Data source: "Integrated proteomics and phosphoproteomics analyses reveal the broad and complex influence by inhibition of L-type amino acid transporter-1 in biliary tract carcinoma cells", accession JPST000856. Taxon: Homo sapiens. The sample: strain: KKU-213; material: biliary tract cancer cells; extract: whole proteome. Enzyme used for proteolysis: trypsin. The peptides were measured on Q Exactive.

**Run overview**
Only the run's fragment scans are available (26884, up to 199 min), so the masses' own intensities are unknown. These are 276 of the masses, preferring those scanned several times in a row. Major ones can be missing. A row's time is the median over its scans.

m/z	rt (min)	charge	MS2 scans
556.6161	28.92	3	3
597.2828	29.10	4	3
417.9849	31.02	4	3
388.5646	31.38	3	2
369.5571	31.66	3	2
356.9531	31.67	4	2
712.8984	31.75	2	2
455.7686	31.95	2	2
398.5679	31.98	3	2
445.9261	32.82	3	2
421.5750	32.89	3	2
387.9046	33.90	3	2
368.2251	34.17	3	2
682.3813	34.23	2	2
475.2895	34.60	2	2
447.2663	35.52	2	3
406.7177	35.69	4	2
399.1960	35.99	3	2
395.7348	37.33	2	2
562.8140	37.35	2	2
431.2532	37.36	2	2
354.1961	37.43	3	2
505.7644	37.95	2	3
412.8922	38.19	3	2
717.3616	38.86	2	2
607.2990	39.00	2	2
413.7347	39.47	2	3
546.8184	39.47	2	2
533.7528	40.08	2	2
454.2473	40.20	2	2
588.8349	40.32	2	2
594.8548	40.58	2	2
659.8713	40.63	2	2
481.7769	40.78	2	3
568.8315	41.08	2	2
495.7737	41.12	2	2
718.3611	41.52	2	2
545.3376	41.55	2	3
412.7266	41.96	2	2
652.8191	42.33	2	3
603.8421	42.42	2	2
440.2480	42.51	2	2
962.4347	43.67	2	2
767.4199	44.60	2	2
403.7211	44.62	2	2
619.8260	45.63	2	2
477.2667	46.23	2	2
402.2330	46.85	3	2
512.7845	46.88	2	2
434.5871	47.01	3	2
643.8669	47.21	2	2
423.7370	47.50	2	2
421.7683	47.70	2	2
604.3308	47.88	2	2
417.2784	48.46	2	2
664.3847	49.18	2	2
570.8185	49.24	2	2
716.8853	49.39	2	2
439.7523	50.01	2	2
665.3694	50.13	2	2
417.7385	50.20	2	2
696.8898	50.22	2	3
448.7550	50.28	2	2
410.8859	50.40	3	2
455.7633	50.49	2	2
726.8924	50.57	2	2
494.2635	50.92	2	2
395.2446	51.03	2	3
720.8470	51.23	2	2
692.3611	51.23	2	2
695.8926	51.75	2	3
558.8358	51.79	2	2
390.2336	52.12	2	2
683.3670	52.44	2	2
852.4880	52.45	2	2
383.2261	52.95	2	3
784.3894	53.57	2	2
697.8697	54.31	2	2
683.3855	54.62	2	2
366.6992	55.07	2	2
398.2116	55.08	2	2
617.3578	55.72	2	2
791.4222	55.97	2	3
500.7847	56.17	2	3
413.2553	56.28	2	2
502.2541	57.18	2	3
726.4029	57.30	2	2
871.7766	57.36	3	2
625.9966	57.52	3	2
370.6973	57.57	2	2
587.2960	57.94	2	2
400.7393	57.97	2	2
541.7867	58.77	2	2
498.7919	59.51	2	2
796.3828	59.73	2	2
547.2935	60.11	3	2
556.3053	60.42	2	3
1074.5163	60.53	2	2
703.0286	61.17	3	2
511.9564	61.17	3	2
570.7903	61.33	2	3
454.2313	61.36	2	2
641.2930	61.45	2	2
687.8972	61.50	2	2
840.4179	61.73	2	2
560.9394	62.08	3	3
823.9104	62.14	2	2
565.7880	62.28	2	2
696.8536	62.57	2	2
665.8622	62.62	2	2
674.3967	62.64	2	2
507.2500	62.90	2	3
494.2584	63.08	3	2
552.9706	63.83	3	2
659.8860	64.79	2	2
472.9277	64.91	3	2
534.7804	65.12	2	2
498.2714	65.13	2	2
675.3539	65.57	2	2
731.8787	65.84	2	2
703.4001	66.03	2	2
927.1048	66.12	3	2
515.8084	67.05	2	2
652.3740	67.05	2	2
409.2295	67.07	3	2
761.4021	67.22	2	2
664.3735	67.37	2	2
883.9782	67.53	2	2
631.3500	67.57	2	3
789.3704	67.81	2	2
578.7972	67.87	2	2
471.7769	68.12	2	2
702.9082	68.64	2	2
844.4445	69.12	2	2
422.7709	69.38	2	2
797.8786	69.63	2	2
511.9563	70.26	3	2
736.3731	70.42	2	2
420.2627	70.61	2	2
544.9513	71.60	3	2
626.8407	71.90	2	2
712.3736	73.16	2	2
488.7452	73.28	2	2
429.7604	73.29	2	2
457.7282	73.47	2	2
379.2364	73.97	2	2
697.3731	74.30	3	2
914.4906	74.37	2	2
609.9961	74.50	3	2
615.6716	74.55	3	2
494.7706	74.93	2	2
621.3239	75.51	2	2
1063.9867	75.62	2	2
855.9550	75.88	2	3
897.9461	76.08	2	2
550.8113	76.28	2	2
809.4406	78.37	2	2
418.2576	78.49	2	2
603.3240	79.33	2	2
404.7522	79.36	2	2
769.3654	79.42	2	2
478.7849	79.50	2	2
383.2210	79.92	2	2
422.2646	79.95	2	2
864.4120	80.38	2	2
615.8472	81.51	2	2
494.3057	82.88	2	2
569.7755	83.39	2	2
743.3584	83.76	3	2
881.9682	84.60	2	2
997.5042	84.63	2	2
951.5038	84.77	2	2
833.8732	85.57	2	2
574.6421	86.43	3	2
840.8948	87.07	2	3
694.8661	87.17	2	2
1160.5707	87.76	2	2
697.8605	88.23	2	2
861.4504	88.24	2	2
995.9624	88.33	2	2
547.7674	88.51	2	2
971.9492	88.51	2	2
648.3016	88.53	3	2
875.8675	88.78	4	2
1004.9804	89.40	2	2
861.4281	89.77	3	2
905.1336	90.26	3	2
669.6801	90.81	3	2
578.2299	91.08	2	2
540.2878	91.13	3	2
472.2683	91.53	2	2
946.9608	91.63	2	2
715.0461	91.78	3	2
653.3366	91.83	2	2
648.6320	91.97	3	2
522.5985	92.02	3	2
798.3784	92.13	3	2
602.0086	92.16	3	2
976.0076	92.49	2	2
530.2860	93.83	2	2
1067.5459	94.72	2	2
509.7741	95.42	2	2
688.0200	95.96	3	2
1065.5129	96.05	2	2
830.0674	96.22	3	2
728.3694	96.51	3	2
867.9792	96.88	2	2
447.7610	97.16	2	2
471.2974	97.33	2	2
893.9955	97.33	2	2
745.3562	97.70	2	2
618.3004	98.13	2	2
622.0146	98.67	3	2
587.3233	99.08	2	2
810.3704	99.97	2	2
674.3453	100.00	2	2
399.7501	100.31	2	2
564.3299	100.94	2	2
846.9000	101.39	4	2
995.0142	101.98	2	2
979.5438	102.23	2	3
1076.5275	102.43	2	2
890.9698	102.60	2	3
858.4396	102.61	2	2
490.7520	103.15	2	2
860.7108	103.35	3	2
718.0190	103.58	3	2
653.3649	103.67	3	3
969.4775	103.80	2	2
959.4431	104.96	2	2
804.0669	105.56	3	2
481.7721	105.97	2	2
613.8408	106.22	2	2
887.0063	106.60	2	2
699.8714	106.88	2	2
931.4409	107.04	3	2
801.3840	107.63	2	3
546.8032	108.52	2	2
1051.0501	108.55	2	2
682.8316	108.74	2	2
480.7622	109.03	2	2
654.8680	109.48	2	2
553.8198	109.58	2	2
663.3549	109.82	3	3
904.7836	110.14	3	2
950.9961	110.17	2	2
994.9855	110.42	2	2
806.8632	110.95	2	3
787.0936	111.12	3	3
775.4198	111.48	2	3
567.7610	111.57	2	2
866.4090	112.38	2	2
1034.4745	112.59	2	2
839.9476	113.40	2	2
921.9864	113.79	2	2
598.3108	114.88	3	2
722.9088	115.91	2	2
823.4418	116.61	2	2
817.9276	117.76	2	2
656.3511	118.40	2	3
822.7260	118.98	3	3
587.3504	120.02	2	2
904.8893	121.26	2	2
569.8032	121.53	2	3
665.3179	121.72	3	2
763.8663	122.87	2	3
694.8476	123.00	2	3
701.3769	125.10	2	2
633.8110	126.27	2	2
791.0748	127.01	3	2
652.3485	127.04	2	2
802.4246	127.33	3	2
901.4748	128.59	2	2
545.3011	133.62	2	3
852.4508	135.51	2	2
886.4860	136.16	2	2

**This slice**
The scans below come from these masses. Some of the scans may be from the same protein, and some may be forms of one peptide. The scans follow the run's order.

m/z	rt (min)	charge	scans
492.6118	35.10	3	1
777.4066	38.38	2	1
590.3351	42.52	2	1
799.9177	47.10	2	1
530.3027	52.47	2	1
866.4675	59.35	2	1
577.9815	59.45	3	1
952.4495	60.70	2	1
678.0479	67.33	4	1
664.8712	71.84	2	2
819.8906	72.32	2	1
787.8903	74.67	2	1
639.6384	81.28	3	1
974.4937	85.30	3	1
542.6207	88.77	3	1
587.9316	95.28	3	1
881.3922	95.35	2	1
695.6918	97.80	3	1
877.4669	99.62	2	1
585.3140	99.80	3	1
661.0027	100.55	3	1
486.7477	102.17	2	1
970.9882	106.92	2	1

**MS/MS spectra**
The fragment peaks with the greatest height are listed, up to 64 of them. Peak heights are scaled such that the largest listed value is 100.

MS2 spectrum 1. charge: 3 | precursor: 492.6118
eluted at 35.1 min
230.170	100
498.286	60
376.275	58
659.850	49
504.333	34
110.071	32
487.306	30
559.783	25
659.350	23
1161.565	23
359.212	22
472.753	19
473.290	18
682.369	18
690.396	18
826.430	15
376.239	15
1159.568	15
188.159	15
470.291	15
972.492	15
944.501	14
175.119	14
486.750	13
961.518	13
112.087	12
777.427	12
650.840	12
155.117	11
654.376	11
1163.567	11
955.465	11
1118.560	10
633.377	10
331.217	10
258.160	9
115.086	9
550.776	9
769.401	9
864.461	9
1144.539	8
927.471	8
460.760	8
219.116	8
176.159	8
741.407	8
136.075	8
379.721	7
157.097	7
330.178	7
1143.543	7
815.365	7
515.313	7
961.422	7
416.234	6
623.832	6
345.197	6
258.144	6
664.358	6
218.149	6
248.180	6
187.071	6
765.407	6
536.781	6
Explained peaks: 230.17 is whole tag; 498.29 is b_2-NH3; 376.28 is y_1; 504.33 is y_2; 487.31 is y_2-NH3; 359.21 is b_1; 682.37 is b_4-NH3; 690.40 is y_4; 826.43 is b_6-NH3; 972.49 is b_7; 944.50 is a_7; 486.75 is b_7 2+; 961.52 is y_7; 112.09 is imm R-NH3; 777.43 is y_5; 955.47 is b_7-NH3; 633.38 is y_3; 331.22 is a_1; 258.16 is b_2 2+; 550.78 is b_8 2+; 769.40 is b_5-NH3; 864.46 is y_6; 515.31 is b_2; 187.07 is internal GE
Top candidate: (+229.16)-ERPSSGEQK(+229.16)
Est. probability: 99%
Source protein: Nipped-B-like protein (NIPBL, Q6KC79)

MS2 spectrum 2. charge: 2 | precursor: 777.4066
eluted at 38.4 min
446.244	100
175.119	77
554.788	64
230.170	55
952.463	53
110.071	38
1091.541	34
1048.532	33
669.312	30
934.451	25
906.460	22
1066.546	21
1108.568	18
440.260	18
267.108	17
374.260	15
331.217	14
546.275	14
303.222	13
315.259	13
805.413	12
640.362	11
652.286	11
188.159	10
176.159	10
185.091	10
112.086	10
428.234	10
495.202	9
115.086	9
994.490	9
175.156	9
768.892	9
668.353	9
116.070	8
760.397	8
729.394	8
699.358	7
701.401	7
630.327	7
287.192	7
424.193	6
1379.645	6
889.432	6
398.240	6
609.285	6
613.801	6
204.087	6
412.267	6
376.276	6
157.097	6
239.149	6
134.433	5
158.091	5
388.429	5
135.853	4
Explained peaks: 446.24 is b_2; 175.12 is y_1; 554.79 is y_9 2+; 230.17 is whole tag; 110.07 is imm H; 1091.54 is y_9-NH3; 669.31 is y_5; 1108.57 is y_9; 440.26 is internal PSVR; 267.11 is internal HE; 331.22 is b_1; 546.28 is y_9-NH3 2+; 303.22 is a_1; 652.29 is y_5-NH3; 185.09 is internal PS; 112.09 is imm R-NH3; 428.23 is b_2-H2O; 495.20 is internal PMHE; 994.49 is y_8-NH3; 768.89 is prec-NH3 2+; 668.35 is internal PSVRPM; 729.39 is b_5; 701.40 is a_5; 630.33 is b_4; 424.19 is y_3-NH3; 157.10 is internal PS-CO; 158.09 is y_1-NH3
Top candidate: (+229.16)-TDPSVRPMHER
Est. probability: 99%
Source protein: OCIA domain-containing protein 1 (OCIAD1, Q9NX40)

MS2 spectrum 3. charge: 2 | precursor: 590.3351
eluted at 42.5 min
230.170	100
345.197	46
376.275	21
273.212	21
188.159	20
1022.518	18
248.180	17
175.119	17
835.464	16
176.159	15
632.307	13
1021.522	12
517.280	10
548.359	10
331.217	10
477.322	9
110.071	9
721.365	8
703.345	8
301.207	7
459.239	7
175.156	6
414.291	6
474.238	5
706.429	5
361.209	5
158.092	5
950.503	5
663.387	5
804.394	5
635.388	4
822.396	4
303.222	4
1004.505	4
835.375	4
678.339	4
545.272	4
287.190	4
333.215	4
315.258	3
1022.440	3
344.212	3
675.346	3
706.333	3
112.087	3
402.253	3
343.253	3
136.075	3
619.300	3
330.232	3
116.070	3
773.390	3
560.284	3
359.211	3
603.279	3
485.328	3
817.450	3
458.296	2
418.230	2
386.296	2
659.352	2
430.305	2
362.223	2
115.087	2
Explained peaks: 230.17 is whole tag; 345.20 is b_1; 376.28 is y_1; 835.46 is y_6; 632.31 is b_4; 517.28 is a_3; 548.36 is y_3; 477.32 is y_2; 703.35 is b_5; 474.24 is b_2; 706.43 is y_5; 804.39 is b_6; 635.39 is y_4; 545.27 is b_3; 675.35 is a_5
Top candidate: (+229.16)-N(+0.98)EASATK(+229.16)
Est. probability: 99%
Source protein: E3 SUMO-protein ligase RanBP2 (RANBP2, P49792)

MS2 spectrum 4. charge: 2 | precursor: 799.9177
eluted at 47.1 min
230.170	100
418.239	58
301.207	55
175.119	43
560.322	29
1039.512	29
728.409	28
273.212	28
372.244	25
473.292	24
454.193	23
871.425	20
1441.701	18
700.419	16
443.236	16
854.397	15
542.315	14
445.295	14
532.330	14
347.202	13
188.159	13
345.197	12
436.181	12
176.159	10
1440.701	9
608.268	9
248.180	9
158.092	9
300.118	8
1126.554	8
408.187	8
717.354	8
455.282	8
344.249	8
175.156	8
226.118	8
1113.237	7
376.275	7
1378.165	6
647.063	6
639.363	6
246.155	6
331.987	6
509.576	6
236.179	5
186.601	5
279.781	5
Explained peaks: 230.17 is whole tag; 418.24 is y_4; 301.21 is b_1; 175.12 is y_1; 560.32 is b_4; 1039.51 is y_11; 728.41 is b_6; 273.21 is a_1; 372.24 is b_2; 473.29 is b_3; 454.19 is internal PGPSD; 871.43 is y_9; 700.42 is a_6; 854.40 is y_9-NH3; 542.32 is b_4-H2O; 445.30 is a_3; 532.33 is a_4; 347.20 is y_3; 158.09 is y_1-NH3; 300.12 is internal PSD; 1126.55 is y_12; 717.35 is y_7; 455.28 is b_3-H2O; 344.25 is a_2; 226.12 is internal APG; 639.36 is b_5-H2O; 246.16 is y_2
Top candidate: (+229.16)-AATSPAPGPSDATAR
Est. probability: 99%
Source protein: Zinc finger CCCH domain-containing protein 3 (ZC3H3, Q8IXZ2)

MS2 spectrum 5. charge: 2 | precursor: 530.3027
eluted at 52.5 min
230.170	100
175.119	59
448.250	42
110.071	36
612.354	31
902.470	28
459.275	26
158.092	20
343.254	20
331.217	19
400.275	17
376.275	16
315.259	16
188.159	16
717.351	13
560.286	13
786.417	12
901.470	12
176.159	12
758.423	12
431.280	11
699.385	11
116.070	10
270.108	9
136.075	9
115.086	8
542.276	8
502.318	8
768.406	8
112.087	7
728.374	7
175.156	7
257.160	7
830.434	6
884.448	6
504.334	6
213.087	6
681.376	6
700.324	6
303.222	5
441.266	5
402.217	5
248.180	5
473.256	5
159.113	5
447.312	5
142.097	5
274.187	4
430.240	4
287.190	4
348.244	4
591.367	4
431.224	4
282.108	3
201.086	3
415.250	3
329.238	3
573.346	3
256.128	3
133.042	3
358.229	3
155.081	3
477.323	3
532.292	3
Explained peaks: 230.17 is whole tag; 175.12 is y_1; 448.25 is y_4; 612.35 is b_4; 158.09 is y_1-NH3; 343.25 is b_1; 400.28 is b_2; 315.26 is a_1; 717.35 is y_7; 786.42 is b_6; 758.42 is a_6; 699.39 is b_5; 270.11 is internal GPD; 768.41 is b_6-H2O; 112.09 is imm R-NH3; 257.16 is y_2-NH3; 681.38 is b_5-H2O; 700.32 is y_7-NH3; 274.19 is y_2; 430.24 is y_4-H2O; 431.22 is y_4-NH3
Top candidate: (+229.16)-LGPDSSVR
Est. probability: 99%
Source protein: E3 ubiquitin-protein ligase HECTD1 (HECTD1, Q9ULT8)

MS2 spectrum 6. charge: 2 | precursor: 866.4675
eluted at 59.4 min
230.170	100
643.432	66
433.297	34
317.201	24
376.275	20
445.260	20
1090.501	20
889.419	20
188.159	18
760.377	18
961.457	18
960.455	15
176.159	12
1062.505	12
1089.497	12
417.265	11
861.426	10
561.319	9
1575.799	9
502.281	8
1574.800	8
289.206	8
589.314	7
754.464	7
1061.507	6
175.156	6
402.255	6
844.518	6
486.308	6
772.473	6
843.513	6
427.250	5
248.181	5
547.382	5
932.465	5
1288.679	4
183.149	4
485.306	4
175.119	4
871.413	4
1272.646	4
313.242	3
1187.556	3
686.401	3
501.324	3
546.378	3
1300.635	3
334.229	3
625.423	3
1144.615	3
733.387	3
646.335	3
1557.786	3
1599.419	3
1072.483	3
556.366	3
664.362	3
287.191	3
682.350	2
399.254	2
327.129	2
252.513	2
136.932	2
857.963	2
Explained peaks: 230.17 is whole tag; 643.43 is y_4; 433.30 is y_2; 317.20 is b_1; 376.28 is y_1; 445.26 is b_2; 889.42 is b_7; 760.38 is b_6; 961.46 is b_8 isotope; 960.46 is b_8; 1089.50 is b_9; 417.27 is a_2; 861.43 is a_7; 561.32 is a_4; 502.28 is b_3; 289.21 is a_1; 589.31 is b_4; 754.46 is y_5-H2O; 1061.51 is a_9; 844.52 is y_6 isotope; 772.47 is y_5; 843.51 is y_6; 427.25 is b_2-H2O; 932.47 is a_8; 871.41 is b_7-H2O; 546.38 is y_3; 625.42 is y_4-H2O; 646.34 is b_5
Top candidate: (+229.16)-SQGSGNEAEPLGK(+229.16)
Est. probability: 99%
Source protein: SPATS2-like protein (SPATS2L, Q9NUQ6)

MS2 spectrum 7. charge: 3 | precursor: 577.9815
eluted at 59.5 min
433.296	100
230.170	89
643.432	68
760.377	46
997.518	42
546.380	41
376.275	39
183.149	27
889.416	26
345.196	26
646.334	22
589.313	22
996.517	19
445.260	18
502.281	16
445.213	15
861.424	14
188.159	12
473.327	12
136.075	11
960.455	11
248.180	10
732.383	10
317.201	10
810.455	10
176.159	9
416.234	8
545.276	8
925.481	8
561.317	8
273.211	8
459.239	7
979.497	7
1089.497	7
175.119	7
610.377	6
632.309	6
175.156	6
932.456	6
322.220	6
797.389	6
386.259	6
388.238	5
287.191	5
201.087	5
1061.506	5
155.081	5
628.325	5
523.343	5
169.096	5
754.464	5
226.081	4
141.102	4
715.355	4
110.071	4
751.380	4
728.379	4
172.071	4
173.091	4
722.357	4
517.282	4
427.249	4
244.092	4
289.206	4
Same neutral mass as scan 6, at another charge and at about the same time. The peaks in common include that scan's b_6, b_7, b_8, b_9, y_1, y_2, y_3 and y_4.
Explained peaks: 433.30 is y_2; 230.17 is whole tag; 643.43 is y_4; 760.38 is b_6; 546.38 is y_3; 376.28 is y_1; 889.42 is b_7; 646.33 is b_5; 589.31 is b_4; 445.26 is b_2; 502.28 is b_3; 861.42 is a_7; 960.46 is b_8; 732.38 is a_6; 317.20 is b_1; 561.32 is a_4; 1089.50 is b_9; 932.46 is a_8; 322.22 is y_4 2+; 201.09 is internal EA; 1061.51 is a_9; 628.33 is b_5-H2O; 754.46 is y_5-H2O; 226.08 is internal NE-H2O; 172.07 is internal GN; 173.09 is internal EA-CO; 427.25 is b_2-H2O; 244.09 is internal NE; 289.21 is a_1
Top candidate: (+229.16)-SQGSGNEAEPLGK(+229.16)
Est. probability: 99%
Source protein: SPATS2-like protein (SPATS2L, Q9NUQ6)

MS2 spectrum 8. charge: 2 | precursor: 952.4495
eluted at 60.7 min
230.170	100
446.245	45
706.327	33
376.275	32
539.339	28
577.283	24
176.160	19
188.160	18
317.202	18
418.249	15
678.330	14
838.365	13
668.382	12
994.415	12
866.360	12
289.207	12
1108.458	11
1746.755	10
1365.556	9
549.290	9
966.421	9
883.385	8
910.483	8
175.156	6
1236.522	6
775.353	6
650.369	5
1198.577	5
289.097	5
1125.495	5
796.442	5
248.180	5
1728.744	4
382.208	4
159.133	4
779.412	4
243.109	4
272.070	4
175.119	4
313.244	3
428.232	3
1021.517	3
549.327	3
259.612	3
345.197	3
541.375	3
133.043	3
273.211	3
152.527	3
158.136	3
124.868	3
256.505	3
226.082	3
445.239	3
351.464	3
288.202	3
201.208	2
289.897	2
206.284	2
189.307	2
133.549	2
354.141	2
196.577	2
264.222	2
Explained peaks: 230.17 is whole tag; 446.25 is b_2; 706.33 is b_4; 376.28 is y_1; 539.34 is y_2; 577.28 is b_3; 317.20 is b_1; 418.25 is a_2; 678.33 is a_4; 838.37 is a_5; 668.38 is y_3; 994.42 is b_6; 866.36 is b_5; 289.21 is a_1; 1108.46 is b_7; 1365.56 is b_9; 549.29 is a_3; 966.42 is a_6; 910.48 is y_5; 1236.52 is b_8; 650.37 is y_3-H2O; 1198.58 is y_7; 289.10 is internal C(+57.02)Q; 796.44 is y_4; 779.41 is y_4-NH3; 243.11 is internal QN; 428.23 is b_2-H2O; 1021.52 is y_6-NH3; 133.04 is imm C(cam)
Top candidate: (+229.16)-SEMEC(+57.02)QNQEYK(+229.16)
Est. probability: 99%
Source protein: Keratin, type I cytoskeletal 13 (KRT13, P13646) (or a close relative), a common contaminant

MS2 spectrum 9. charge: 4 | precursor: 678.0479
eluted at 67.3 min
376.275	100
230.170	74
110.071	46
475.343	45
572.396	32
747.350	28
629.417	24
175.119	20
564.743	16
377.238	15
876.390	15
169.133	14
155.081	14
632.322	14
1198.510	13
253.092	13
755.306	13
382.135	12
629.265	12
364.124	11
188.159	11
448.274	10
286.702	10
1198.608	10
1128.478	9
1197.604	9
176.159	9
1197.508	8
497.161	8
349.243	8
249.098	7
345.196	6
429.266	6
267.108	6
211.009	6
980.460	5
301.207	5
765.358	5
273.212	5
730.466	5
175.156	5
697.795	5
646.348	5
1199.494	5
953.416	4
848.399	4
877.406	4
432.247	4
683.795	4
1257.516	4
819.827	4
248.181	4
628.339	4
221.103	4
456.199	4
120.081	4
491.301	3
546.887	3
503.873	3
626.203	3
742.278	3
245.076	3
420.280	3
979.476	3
Explained peaks: none made
Top candidate: no confident match

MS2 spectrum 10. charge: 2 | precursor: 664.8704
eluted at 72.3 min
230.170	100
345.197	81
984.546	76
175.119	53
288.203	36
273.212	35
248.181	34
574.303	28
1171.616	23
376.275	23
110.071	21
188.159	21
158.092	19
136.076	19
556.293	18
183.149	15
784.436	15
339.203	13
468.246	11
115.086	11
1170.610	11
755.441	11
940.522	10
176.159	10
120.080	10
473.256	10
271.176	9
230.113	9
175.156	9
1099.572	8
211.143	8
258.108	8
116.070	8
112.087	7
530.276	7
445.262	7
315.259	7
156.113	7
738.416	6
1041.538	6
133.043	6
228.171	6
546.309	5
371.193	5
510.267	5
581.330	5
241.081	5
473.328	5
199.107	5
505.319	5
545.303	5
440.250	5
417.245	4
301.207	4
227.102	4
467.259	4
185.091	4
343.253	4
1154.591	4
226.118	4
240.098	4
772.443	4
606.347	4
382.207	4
Explained peaks: 230.17 is whole tag; 345.20 is b_1; 984.55 is y_9; 175.12 is y_1; 288.20 is y_2; 574.30 is b_4; 158.09 is y_1-NH3; 556.29 is b_4-H2O; 183.15 is internal PI-CO; 784.44 is b_6; 339.20 is internal PIQ; 468.25 is internal PIQE; 755.44 is y_6; 473.26 is b_3; 271.18 is y_2-NH3; 230.11 is internal GAT; 211.14 is internal PI; 258.11 is internal QE; 112.09 is imm R-NH3; 445.26 is a_3; 738.42 is y_6-NH3; 1041.54 is b_8; 546.31 is a_4; 371.19 is internal IQE; 581.33 is internal PIQEL; 199.11 is internal TP; 545.30 is y_4; 440.25 is internal TPIQ; 417.25 is y_3; 240.10 is internal QE-H2O
Top candidate: (+229.16)-N(+0.98)GATPIQELR
Est. probability: 99%
Source protein: Cytoskeleton-associated protein 2-like (CKAP2L, Q8IYA6)

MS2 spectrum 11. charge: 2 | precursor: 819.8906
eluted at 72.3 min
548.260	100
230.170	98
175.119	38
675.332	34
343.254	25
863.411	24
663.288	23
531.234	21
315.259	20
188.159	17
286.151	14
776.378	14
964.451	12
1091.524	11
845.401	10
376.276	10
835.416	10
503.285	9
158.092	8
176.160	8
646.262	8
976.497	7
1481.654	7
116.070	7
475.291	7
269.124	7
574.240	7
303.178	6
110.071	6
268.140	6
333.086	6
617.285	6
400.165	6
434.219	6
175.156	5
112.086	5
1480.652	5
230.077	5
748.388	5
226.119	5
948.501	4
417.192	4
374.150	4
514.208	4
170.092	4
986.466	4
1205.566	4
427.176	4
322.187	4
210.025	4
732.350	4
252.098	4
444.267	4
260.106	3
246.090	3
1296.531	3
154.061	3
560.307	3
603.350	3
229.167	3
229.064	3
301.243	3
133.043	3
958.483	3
Explained peaks: 548.26 is y_4; 230.17 is whole tag; 175.12 is y_1; 675.33 is b_4; 343.25 is b_1; 863.41 is b_6; 663.29 is y_5; 531.23 is y_4-NH3; 315.26 is a_1; 286.15 is y_2-NH3; 776.38 is b_5; 964.45 is y_8; 1091.52 is b_8; 845.40 is b_6-H2O; 835.42 is a_6; 503.29 is b_2; 158.09 is y_1-NH3; 646.26 is y_5-NH3; 976.50 is b_7; 475.29 is a_2; 303.18 is y_2; 333.09 is internal C(+57.02)GD; 434.22 is y_3; 112.09 is imm R-NH3; 230.08 is internal N(+0.98)N; 748.39 is a_5; 948.50 is a_7; 417.19 is y_3-NH3; 374.15 is internal NMQ; 1205.57 is b_9; 260.11 is internal MQ; 246.09 is internal NM; 1296.53 is y_11; 560.31 is b_3; 133.04 is imm C(cam); 958.48 is b_7-H2O
Top candidate: (+229.16)-LC(+57.02)GDTSLN(+0.98)NMQR
Est. probability: 99%
Source protein: Importin-5 (IPO5, O00410)

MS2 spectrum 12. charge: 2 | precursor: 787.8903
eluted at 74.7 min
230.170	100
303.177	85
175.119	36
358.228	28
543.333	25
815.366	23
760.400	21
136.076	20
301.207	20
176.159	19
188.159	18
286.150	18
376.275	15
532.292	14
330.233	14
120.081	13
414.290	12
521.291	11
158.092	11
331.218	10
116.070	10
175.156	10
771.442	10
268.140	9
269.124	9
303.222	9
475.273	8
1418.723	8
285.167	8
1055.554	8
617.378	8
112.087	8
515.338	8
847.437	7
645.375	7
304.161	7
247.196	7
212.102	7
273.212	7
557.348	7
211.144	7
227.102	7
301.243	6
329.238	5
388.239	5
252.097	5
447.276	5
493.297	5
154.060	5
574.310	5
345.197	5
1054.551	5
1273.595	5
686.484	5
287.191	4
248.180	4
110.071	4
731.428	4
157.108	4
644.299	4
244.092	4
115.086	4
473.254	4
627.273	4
Explained peaks: 230.17 is whole tag; 303.18 is y_2; 175.12 is y_1; 815.37 is y_6; 760.40 is b_6; 136.08 is imm Y; 286.15 is y_2-NH3; 532.29 is b_4; 120.08 is imm F; 158.09 is y_1-NH3; 331.22 is b_1; 303.22 is a_1; 475.27 is b_3; 285.17 is y_2-H2O; 617.38 is a_5; 112.09 is imm R-NH3; 847.44 is b_7; 645.38 is b_5; 388.24 is b_2; 447.28 is a_3; 157.11 is y_1-H2O
Top candidate: (+229.16)-TGSGLN(+0.98)SFYDQR
Est. probability: 90%
Source protein: E3 SUMO-protein ligase RanBP2 (RANBP2, P49792)

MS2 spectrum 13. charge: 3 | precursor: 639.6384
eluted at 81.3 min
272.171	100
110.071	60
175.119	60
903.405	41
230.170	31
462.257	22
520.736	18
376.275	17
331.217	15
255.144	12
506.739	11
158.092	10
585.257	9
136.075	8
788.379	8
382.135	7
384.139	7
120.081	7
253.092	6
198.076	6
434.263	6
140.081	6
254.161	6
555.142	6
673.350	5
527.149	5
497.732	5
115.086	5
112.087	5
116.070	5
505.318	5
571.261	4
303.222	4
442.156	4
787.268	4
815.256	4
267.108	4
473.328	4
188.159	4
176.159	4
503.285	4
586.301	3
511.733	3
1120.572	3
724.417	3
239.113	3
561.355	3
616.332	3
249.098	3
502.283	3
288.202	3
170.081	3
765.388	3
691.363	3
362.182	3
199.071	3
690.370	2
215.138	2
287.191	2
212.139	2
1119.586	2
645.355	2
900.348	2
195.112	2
Explained peaks: 272.17 is y_2; 110.07 is imm H; 175.12 is y_1; 903.41 is b_7; 230.17 is whole tag; 462.26 is b_2; 520.74 is b_8 2+; 331.22 is b_1; 255.14 is y_2-NH3; 158.09 is y_1-NH3; 585.26 is b_9 2+; 788.38 is b_6; 382.14 is internal DHE; 120.08 is imm F; 253.09 is internal DH; 434.26 is a_2; 254.16 is y_2-H2O; 673.35 is b_5; 112.09 is imm R-NH3; 303.22 is a_1; 442.16 is internal PGGN(+0.98)D; 267.11 is internal HE; 511.73 is b_8-H2O 2+; 239.11 is internal HE-CO; 616.33 is b_4; 249.10 is internal HE-H2O; 645.36 is a_5
Top candidate: (+229.16)-TMPGGN(+0.98)DHEIFTDPR
Est. probability: 99%
Source protein: Phosphomannomutase 2 (PMM2, O15305)

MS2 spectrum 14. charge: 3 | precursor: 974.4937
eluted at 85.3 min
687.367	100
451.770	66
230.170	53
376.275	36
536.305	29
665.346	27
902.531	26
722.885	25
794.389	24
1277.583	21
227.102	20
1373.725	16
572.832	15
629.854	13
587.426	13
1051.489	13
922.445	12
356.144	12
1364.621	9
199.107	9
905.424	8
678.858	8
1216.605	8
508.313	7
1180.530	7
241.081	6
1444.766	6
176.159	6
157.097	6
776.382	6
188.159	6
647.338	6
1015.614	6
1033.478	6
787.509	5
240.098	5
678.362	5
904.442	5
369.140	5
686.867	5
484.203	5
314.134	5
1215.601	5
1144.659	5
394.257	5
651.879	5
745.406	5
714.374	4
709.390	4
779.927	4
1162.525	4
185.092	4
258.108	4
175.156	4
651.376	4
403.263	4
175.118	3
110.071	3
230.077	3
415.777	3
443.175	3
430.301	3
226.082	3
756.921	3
Explained peaks: 687.37 is b_8 2+; 451.77 is b_4 2+; 230.17 is whole tag; 376.28 is y_1; 536.31 is y_2; 665.35 is y_3; 902.53 is b_4; 722.89 is b_9 2+; 794.39 is y_4; 1277.58 is y_8; 227.10 is internal PE; 1373.73 is b_8; 572.83 is b_6 2+; 629.85 is b_7 2+; 587.43 is b_1; 1051.49 is y_6; 922.45 is y_5; 356.14 is internal PEE; 1364.62 is y_9; 199.11 is internal PE-CO; 905.42 is y_5-NH3; 678.86 is b_8-NH3 2+; 508.31 is b_5 2+; 1180.53 is y_7; 1444.77 is b_9; 157.10 is internal SP-CO; 776.38 is y_4-H2O; 647.34 is y_3-H2O; 1015.61 is b_5; 1033.48 is y_6-H2O; 787.51 is b_3; 240.10 is internal EQ-H2O; 678.36 is b_8-H2O 2+; 904.44 is y_5-H2O; 484.20 is internal PEEQ; 314.13 is internal SPE; 1144.66 is b_6; 394.26 is b_3 2+; 714.37 is b_9-NH3 2+; 1162.53 is y_7-H2O; 185.09 is internal SP; 258.11 is internal EQ; 230.08 is internal ND; 443.18 is internal SPEE
Top candidate: (+229.16)-K(+229.16)AEDIENDALSPEEQEEC(+57.02)K(+229.16)
Est. probability: 99%
Source protein: E3 SUMO-protein ligase RanBP2 (RANBP2, P49792)

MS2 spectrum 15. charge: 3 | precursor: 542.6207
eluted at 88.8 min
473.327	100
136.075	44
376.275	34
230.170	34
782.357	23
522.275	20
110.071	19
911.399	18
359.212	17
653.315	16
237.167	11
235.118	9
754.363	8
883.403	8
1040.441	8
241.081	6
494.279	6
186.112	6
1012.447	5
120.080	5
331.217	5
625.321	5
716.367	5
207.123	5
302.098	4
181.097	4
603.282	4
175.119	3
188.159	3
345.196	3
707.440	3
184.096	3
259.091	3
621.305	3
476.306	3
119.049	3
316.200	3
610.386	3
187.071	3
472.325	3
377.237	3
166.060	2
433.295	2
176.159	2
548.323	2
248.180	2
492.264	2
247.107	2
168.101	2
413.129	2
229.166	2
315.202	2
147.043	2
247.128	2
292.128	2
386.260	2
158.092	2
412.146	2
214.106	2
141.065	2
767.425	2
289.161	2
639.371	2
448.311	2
Explained peaks: 473.33 is y_2; 136.08 is imm Y; 376.28 is y_1; 230.17 is whole tag; 782.36 is b_4; 522.28 is b_2; 911.40 is b_5; 359.21 is b_1; 653.32 is b_3; 237.17 is y_2 2+; 754.36 is a_4; 883.40 is a_5; 1040.44 is b_6; 241.08 is internal EE-H2O; 494.28 is a_2; 1012.45 is a_6; 331.22 is a_1; 625.32 is a_3; 259.09 is internal EE
Top candidate: (+229.16)-EYMEEEIPK(+229.16)
Est. probability: 99%
Source protein: Isoform 2 of Transformation/transcription domain-associated protein (TRRAP, Q9Y4A5-2) (or a close relative)

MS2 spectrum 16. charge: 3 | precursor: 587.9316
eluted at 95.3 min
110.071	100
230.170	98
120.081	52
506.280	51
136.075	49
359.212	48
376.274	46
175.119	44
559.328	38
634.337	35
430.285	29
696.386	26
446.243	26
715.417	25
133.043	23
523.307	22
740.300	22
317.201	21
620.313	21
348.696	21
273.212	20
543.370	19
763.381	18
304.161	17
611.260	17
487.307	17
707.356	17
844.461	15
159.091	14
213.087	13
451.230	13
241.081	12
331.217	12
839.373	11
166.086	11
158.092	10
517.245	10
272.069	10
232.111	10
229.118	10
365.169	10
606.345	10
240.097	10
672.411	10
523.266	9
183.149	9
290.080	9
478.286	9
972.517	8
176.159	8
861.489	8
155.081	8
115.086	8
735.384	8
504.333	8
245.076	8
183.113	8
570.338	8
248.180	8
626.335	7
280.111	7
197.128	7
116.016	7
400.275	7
Explained peaks: 230.17 is whole tag; 120.08 is imm F; 506.28 is b_2; 359.21 is b_1; 175.12 is y_1; 634.34 is b_3; 133.04 is imm C(cam); 740.30 is y_5; 763.38 is b_4; 304.16 is y_2; 611.26 is y_4; 451.23 is y_3; 331.22 is a_1; 839.37 is y_6; 158.09 is y_1-NH3; 606.35 is a_3; 478.29 is a_2; 735.38 is a_4
Top candidate: (+229.16)-EFQEC(+57.02)VEC(+57.02)FER
Est. probability: 99%
Source protein: Tetratricopeptide repeat protein 27 (TTC27, Q6P3X3)

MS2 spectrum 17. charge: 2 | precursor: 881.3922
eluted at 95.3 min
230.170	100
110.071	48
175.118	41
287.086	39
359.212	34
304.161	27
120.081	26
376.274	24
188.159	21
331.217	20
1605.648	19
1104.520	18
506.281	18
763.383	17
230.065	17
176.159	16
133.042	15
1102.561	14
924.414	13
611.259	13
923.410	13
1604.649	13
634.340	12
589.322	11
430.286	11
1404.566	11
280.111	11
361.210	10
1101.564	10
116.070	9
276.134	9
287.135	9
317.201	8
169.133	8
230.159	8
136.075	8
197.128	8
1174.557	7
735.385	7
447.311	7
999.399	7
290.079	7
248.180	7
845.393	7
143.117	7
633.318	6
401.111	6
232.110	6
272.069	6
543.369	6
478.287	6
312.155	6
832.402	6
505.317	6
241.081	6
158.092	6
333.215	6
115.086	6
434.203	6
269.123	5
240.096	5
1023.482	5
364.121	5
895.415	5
The same neutral mass as scan 16, at another charge and at about the same time. Shared peaks include scan 16's b_1, b_2, b_3, b_4, y_1, y_2 and y_4.
Explained peaks: 230.17 is whole tag; 175.12 is y_1; 359.21 is b_1; 304.16 is y_2; 120.08 is imm F; 331.22 is a_1; 506.28 is b_2; 763.38 is b_4; 133.04 is imm C(cam); 924.41 is b_5 isotope; 611.26 is y_4; 923.41 is b_5; 634.34 is b_3; 287.14 is y_2-NH3; 735.39 is a_4; 999.40 is y_7; 478.29 is a_2; 158.09 is y_1-NH3; 434.20 is y_3-NH3; 895.42 is a_5
Top candidate: (+229.16)-EFQEC(+57.02)VEC(+57.02)FER
Est. probability: 99%
Source protein: Tetratricopeptide repeat protein 27 (TTC27, Q6P3X3)

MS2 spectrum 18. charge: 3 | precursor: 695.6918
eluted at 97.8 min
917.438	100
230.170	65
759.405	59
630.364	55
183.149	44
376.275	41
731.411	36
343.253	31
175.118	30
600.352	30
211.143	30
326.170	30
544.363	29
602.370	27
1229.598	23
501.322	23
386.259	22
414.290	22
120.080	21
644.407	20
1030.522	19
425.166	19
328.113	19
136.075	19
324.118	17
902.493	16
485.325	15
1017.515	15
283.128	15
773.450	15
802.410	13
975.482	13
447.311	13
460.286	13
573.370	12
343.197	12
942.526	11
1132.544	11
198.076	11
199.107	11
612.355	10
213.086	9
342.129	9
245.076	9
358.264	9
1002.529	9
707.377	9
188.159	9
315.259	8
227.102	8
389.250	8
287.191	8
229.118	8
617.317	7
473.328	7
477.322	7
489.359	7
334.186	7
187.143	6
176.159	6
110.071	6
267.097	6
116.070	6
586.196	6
Explained peaks: 230.17 is whole tag; 759.41 is b_5; 630.36 is b_4; 731.41 is a_5; 343.25 is b_1; 175.12 is y_1; 602.37 is a_4; 1229.60 is y_11; 501.32 is b_3; 414.29 is b_2; 644.41 is y_6; 425.17 is internal PPDD; 328.11 is internal PDD; 902.49 is y_8; 1017.52 is y_9; 773.45 is y_7; 460.29 is y_4; 573.37 is y_5; 1132.54 is y_10; 612.36 is b_4-H2O; 315.26 is a_1; 389.25 is y_3; 287.19 is y_5 2+; 473.33 is a_3; 586.20 is internal PDDEE
Top candidate: (+229.16)-LASEEPPDDEEALATIR
Est. probability: 99%
Source protein: Ataxin-10 (ATXN10, Q9UBB4)

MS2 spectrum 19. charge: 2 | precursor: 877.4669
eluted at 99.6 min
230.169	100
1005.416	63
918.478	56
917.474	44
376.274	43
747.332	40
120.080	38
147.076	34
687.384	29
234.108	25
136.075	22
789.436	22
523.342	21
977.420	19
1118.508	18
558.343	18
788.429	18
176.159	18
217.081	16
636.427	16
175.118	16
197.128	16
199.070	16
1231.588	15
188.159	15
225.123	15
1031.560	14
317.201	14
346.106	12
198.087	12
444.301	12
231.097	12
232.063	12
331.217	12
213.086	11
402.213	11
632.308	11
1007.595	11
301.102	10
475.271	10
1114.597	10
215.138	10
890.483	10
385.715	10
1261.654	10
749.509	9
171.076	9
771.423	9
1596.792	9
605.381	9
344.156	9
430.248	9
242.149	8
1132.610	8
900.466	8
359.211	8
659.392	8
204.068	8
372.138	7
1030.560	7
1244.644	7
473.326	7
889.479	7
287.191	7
Explained peaks: 230.17 is whole tag; 1005.42 is b_7; 376.27 is y_1; 747.33 is b_5; 120.08 is imm F; 523.34 is y_2; 977.42 is a_7; 1118.51 is b_8; 636.43 is y_3; 1231.59 is b_9; 317.20 is b_1; 632.31 is b_4; 1007.60 is y_6; 475.27 is a_3; 749.51 is y_4
Top candidate: (+229.16)-SGEEDEEILFK(+229.16)
Est. probability: 99%
Source protein: E3 SUMO-protein ligase RanBP2 (RANBP2, P49792)

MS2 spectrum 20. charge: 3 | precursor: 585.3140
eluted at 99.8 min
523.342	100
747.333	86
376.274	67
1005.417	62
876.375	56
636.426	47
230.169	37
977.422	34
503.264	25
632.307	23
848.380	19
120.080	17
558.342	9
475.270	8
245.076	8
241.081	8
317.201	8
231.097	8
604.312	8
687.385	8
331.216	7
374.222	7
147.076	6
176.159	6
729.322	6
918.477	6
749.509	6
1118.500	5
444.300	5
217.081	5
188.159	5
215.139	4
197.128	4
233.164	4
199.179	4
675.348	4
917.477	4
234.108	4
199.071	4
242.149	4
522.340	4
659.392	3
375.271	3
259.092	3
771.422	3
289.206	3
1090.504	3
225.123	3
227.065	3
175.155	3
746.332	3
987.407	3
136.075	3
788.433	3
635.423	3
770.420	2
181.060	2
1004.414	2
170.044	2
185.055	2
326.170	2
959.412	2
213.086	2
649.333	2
The same neutral mass as scan 19, in a different charge state and at about the same time. The peaks in common include scan 19's b_4, b_5, b_7, b_8, y_1, y_2, y_3 and y_4.
Explained peaks: 523.34 is y_2; 747.33 is b_5; 376.27 is y_1; 1005.42 is b_7; 876.38 is b_6; 636.43 is y_3; 230.17 is whole tag; 977.42 is a_7; 503.26 is b_3; 632.31 is b_4; 848.38 is a_6; 120.08 is imm F; 475.27 is a_3; 245.08 is internal ED; 241.08 is internal EE-H2O; 317.20 is b_1; 231.10 is internal EE-CO; 604.31 is a_4; 374.22 is b_2; 729.32 is b_5-H2O; 749.51 is y_4; 1118.50 is b_8; 217.08 is internal ED-CO; 259.09 is internal EE; 289.21 is a_1; 1090.50 is a_8; 227.07 is internal ED-H2O; 987.41 is b_7-H2O
Top candidate: (+229.16)-SGEEDEEILFK(+229.16)
Est. probability: 99%
Source protein: E3 SUMO-protein ligase RanBP2 (RANBP2, P49792)

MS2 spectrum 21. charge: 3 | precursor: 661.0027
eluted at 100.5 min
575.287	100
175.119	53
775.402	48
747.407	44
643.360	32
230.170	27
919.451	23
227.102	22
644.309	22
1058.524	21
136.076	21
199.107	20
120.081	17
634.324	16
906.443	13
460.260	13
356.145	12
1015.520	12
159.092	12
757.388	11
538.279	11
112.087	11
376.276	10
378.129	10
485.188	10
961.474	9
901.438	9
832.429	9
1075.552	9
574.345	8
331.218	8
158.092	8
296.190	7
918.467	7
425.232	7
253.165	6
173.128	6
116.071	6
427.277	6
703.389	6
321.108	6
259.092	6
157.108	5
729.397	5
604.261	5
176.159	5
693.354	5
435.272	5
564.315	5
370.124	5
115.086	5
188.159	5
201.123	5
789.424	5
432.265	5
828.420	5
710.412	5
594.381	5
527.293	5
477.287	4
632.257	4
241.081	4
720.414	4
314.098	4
Explained peaks: 575.29 is b_3; 175.12 is y_1; 775.40 is b_5; 747.41 is a_5; 230.17 is whole tag; 227.10 is internal PE; 644.31 is b_4-H2O; 1058.52 is y_8-NH3; 199.11 is internal PE-CO; 120.08 is imm F; 906.44 is b_6; 460.26 is b_2; 356.15 is internal PEE; 757.39 is b_5-H2O; 538.28 is y_8 2+; 112.09 is imm R-NH3; 485.19 is internal PEEE; 961.47 is y_7-NH3; 832.43 is y_6-NH3; 1075.55 is y_8; 574.35 is y_4-NH3; 331.22 is b_1; 158.09 is y_1-NH3; 296.19 is y_4 2+; 425.23 is y_6 2+; 173.13 is internal SL-CO; 427.28 is y_3-NH3; 703.39 is y_5-NH3; 259.09 is internal EE; 157.11 is y_1-H2O; 201.12 is internal SL; 432.27 is a_2; 632.26 is internal PEEEF; 241.08 is internal EE-H2O; 720.41 is y_5
Top candidate: (+229.16)-TEDSLMPEEEFLRR
Est. probability: 99%
Source protein: Splicing factor 3A subunit 1 (SF3A1, Q15459)

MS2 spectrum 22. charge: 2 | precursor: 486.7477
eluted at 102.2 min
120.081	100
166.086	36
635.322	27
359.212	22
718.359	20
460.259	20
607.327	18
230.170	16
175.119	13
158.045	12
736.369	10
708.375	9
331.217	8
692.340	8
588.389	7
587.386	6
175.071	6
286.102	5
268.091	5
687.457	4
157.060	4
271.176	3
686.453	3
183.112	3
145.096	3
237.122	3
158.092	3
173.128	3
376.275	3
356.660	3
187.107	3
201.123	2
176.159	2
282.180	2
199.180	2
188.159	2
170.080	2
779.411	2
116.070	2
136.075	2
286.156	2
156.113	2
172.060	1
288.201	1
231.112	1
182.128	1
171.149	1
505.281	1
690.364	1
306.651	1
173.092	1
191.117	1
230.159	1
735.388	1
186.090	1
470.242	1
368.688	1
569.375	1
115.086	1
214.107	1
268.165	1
Explained peaks: none made
Top candidate: no confident match

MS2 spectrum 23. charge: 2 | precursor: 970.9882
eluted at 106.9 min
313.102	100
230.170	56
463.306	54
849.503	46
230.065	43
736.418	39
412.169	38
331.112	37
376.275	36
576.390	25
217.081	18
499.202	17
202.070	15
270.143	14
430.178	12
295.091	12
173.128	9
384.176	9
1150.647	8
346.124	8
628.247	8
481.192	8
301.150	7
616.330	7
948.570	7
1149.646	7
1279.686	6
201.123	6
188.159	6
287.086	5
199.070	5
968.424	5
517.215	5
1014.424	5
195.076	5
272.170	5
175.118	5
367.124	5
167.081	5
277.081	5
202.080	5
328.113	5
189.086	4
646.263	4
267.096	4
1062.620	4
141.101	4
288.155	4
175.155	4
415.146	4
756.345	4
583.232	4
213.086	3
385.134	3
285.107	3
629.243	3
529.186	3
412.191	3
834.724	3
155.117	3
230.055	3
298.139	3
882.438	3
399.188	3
Explained peaks: none made
Top candidate: unknown

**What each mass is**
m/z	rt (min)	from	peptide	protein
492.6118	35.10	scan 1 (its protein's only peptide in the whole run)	(+229.16)-ERPSSGEQK(+229.16)	NIPBL (rests on one peptide)
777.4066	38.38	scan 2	(+229.16)-TDPSVRPMHER	OCIAD1
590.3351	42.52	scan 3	(+229.16)-N(+0.98)EASATK(+229.16)	RANBP2
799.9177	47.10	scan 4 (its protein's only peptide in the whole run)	(+229.16)-AATSPAPGPSDATAR	ZC3H3 (rests on one peptide)
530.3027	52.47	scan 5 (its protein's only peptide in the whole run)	(+229.16)-LGPDSSVR	HECTD1 (rests on one peptide)
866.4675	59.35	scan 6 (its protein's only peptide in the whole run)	(+229.16)-SQGSGNEAEPLGK(+229.16)	SPATS2L (rests on one peptide)
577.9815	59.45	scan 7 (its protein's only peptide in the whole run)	(+229.16)-SQGSGNEAEPLGK(+229.16)	SPATS2L (rests on one peptide)
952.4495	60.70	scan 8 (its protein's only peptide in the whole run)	(+229.16)-SEMEC(+57.02)QNQEYK(+229.16)	KRT13 (or a close relative), a contaminant (rests on one peptide)
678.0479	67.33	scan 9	no label	-
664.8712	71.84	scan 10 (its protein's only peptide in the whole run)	(+229.16)-N(+0.98)GATPIQELR	CKAP2L (rests on one peptide)
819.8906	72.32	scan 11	(+229.16)-LC(+57.02)GDTSLN(+0.98)NMQR	IPO5
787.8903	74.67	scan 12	(+229.16)-TGSGLN(+0.98)SFYDQR	RANBP2
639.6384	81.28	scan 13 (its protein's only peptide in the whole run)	(+229.16)-TMPGGN(+0.98)DHEIFTDPR	PMM2 (rests on one peptide)
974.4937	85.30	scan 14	(+229.16)-K(+229.16)AEDIENDALSPEEQEEC(+57.02)K(+229.16)	RANBP2
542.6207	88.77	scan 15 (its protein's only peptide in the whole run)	(+229.16)-EYMEEEIPK(+229.16)	TRRAP (or a close relative) (rests on one peptide)
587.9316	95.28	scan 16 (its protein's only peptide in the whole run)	(+229.16)-EFQEC(+57.02)VEC(+57.02)FER	TTC27 (rests on one peptide)
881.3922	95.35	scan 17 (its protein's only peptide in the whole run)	(+229.16)-EFQEC(+57.02)VEC(+57.02)FER	TTC27 (rests on one peptide)
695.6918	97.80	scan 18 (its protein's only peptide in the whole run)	(+229.16)-LASEEPPDDEEALATIR	ATXN10 (rests on one peptide)
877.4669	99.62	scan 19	(+229.16)-SGEEDEEILFK(+229.16)	RANBP2
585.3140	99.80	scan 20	(+229.16)-SGEEDEEILFK(+229.16)	RANBP2
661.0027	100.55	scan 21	(+229.16)-TEDSLMPEEEFLRR	SF3A1
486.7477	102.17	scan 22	no label	-
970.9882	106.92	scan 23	no label	-

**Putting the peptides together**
- Scans 3, 12, 14, 19 and 20: 4 peptides of E3 SUMO-protein ligase RanBP2 (RANBP2, P49792). These scans cover residues 585-596, 690-708, 1619-1625 and 2925-2935 of its 3224 residues.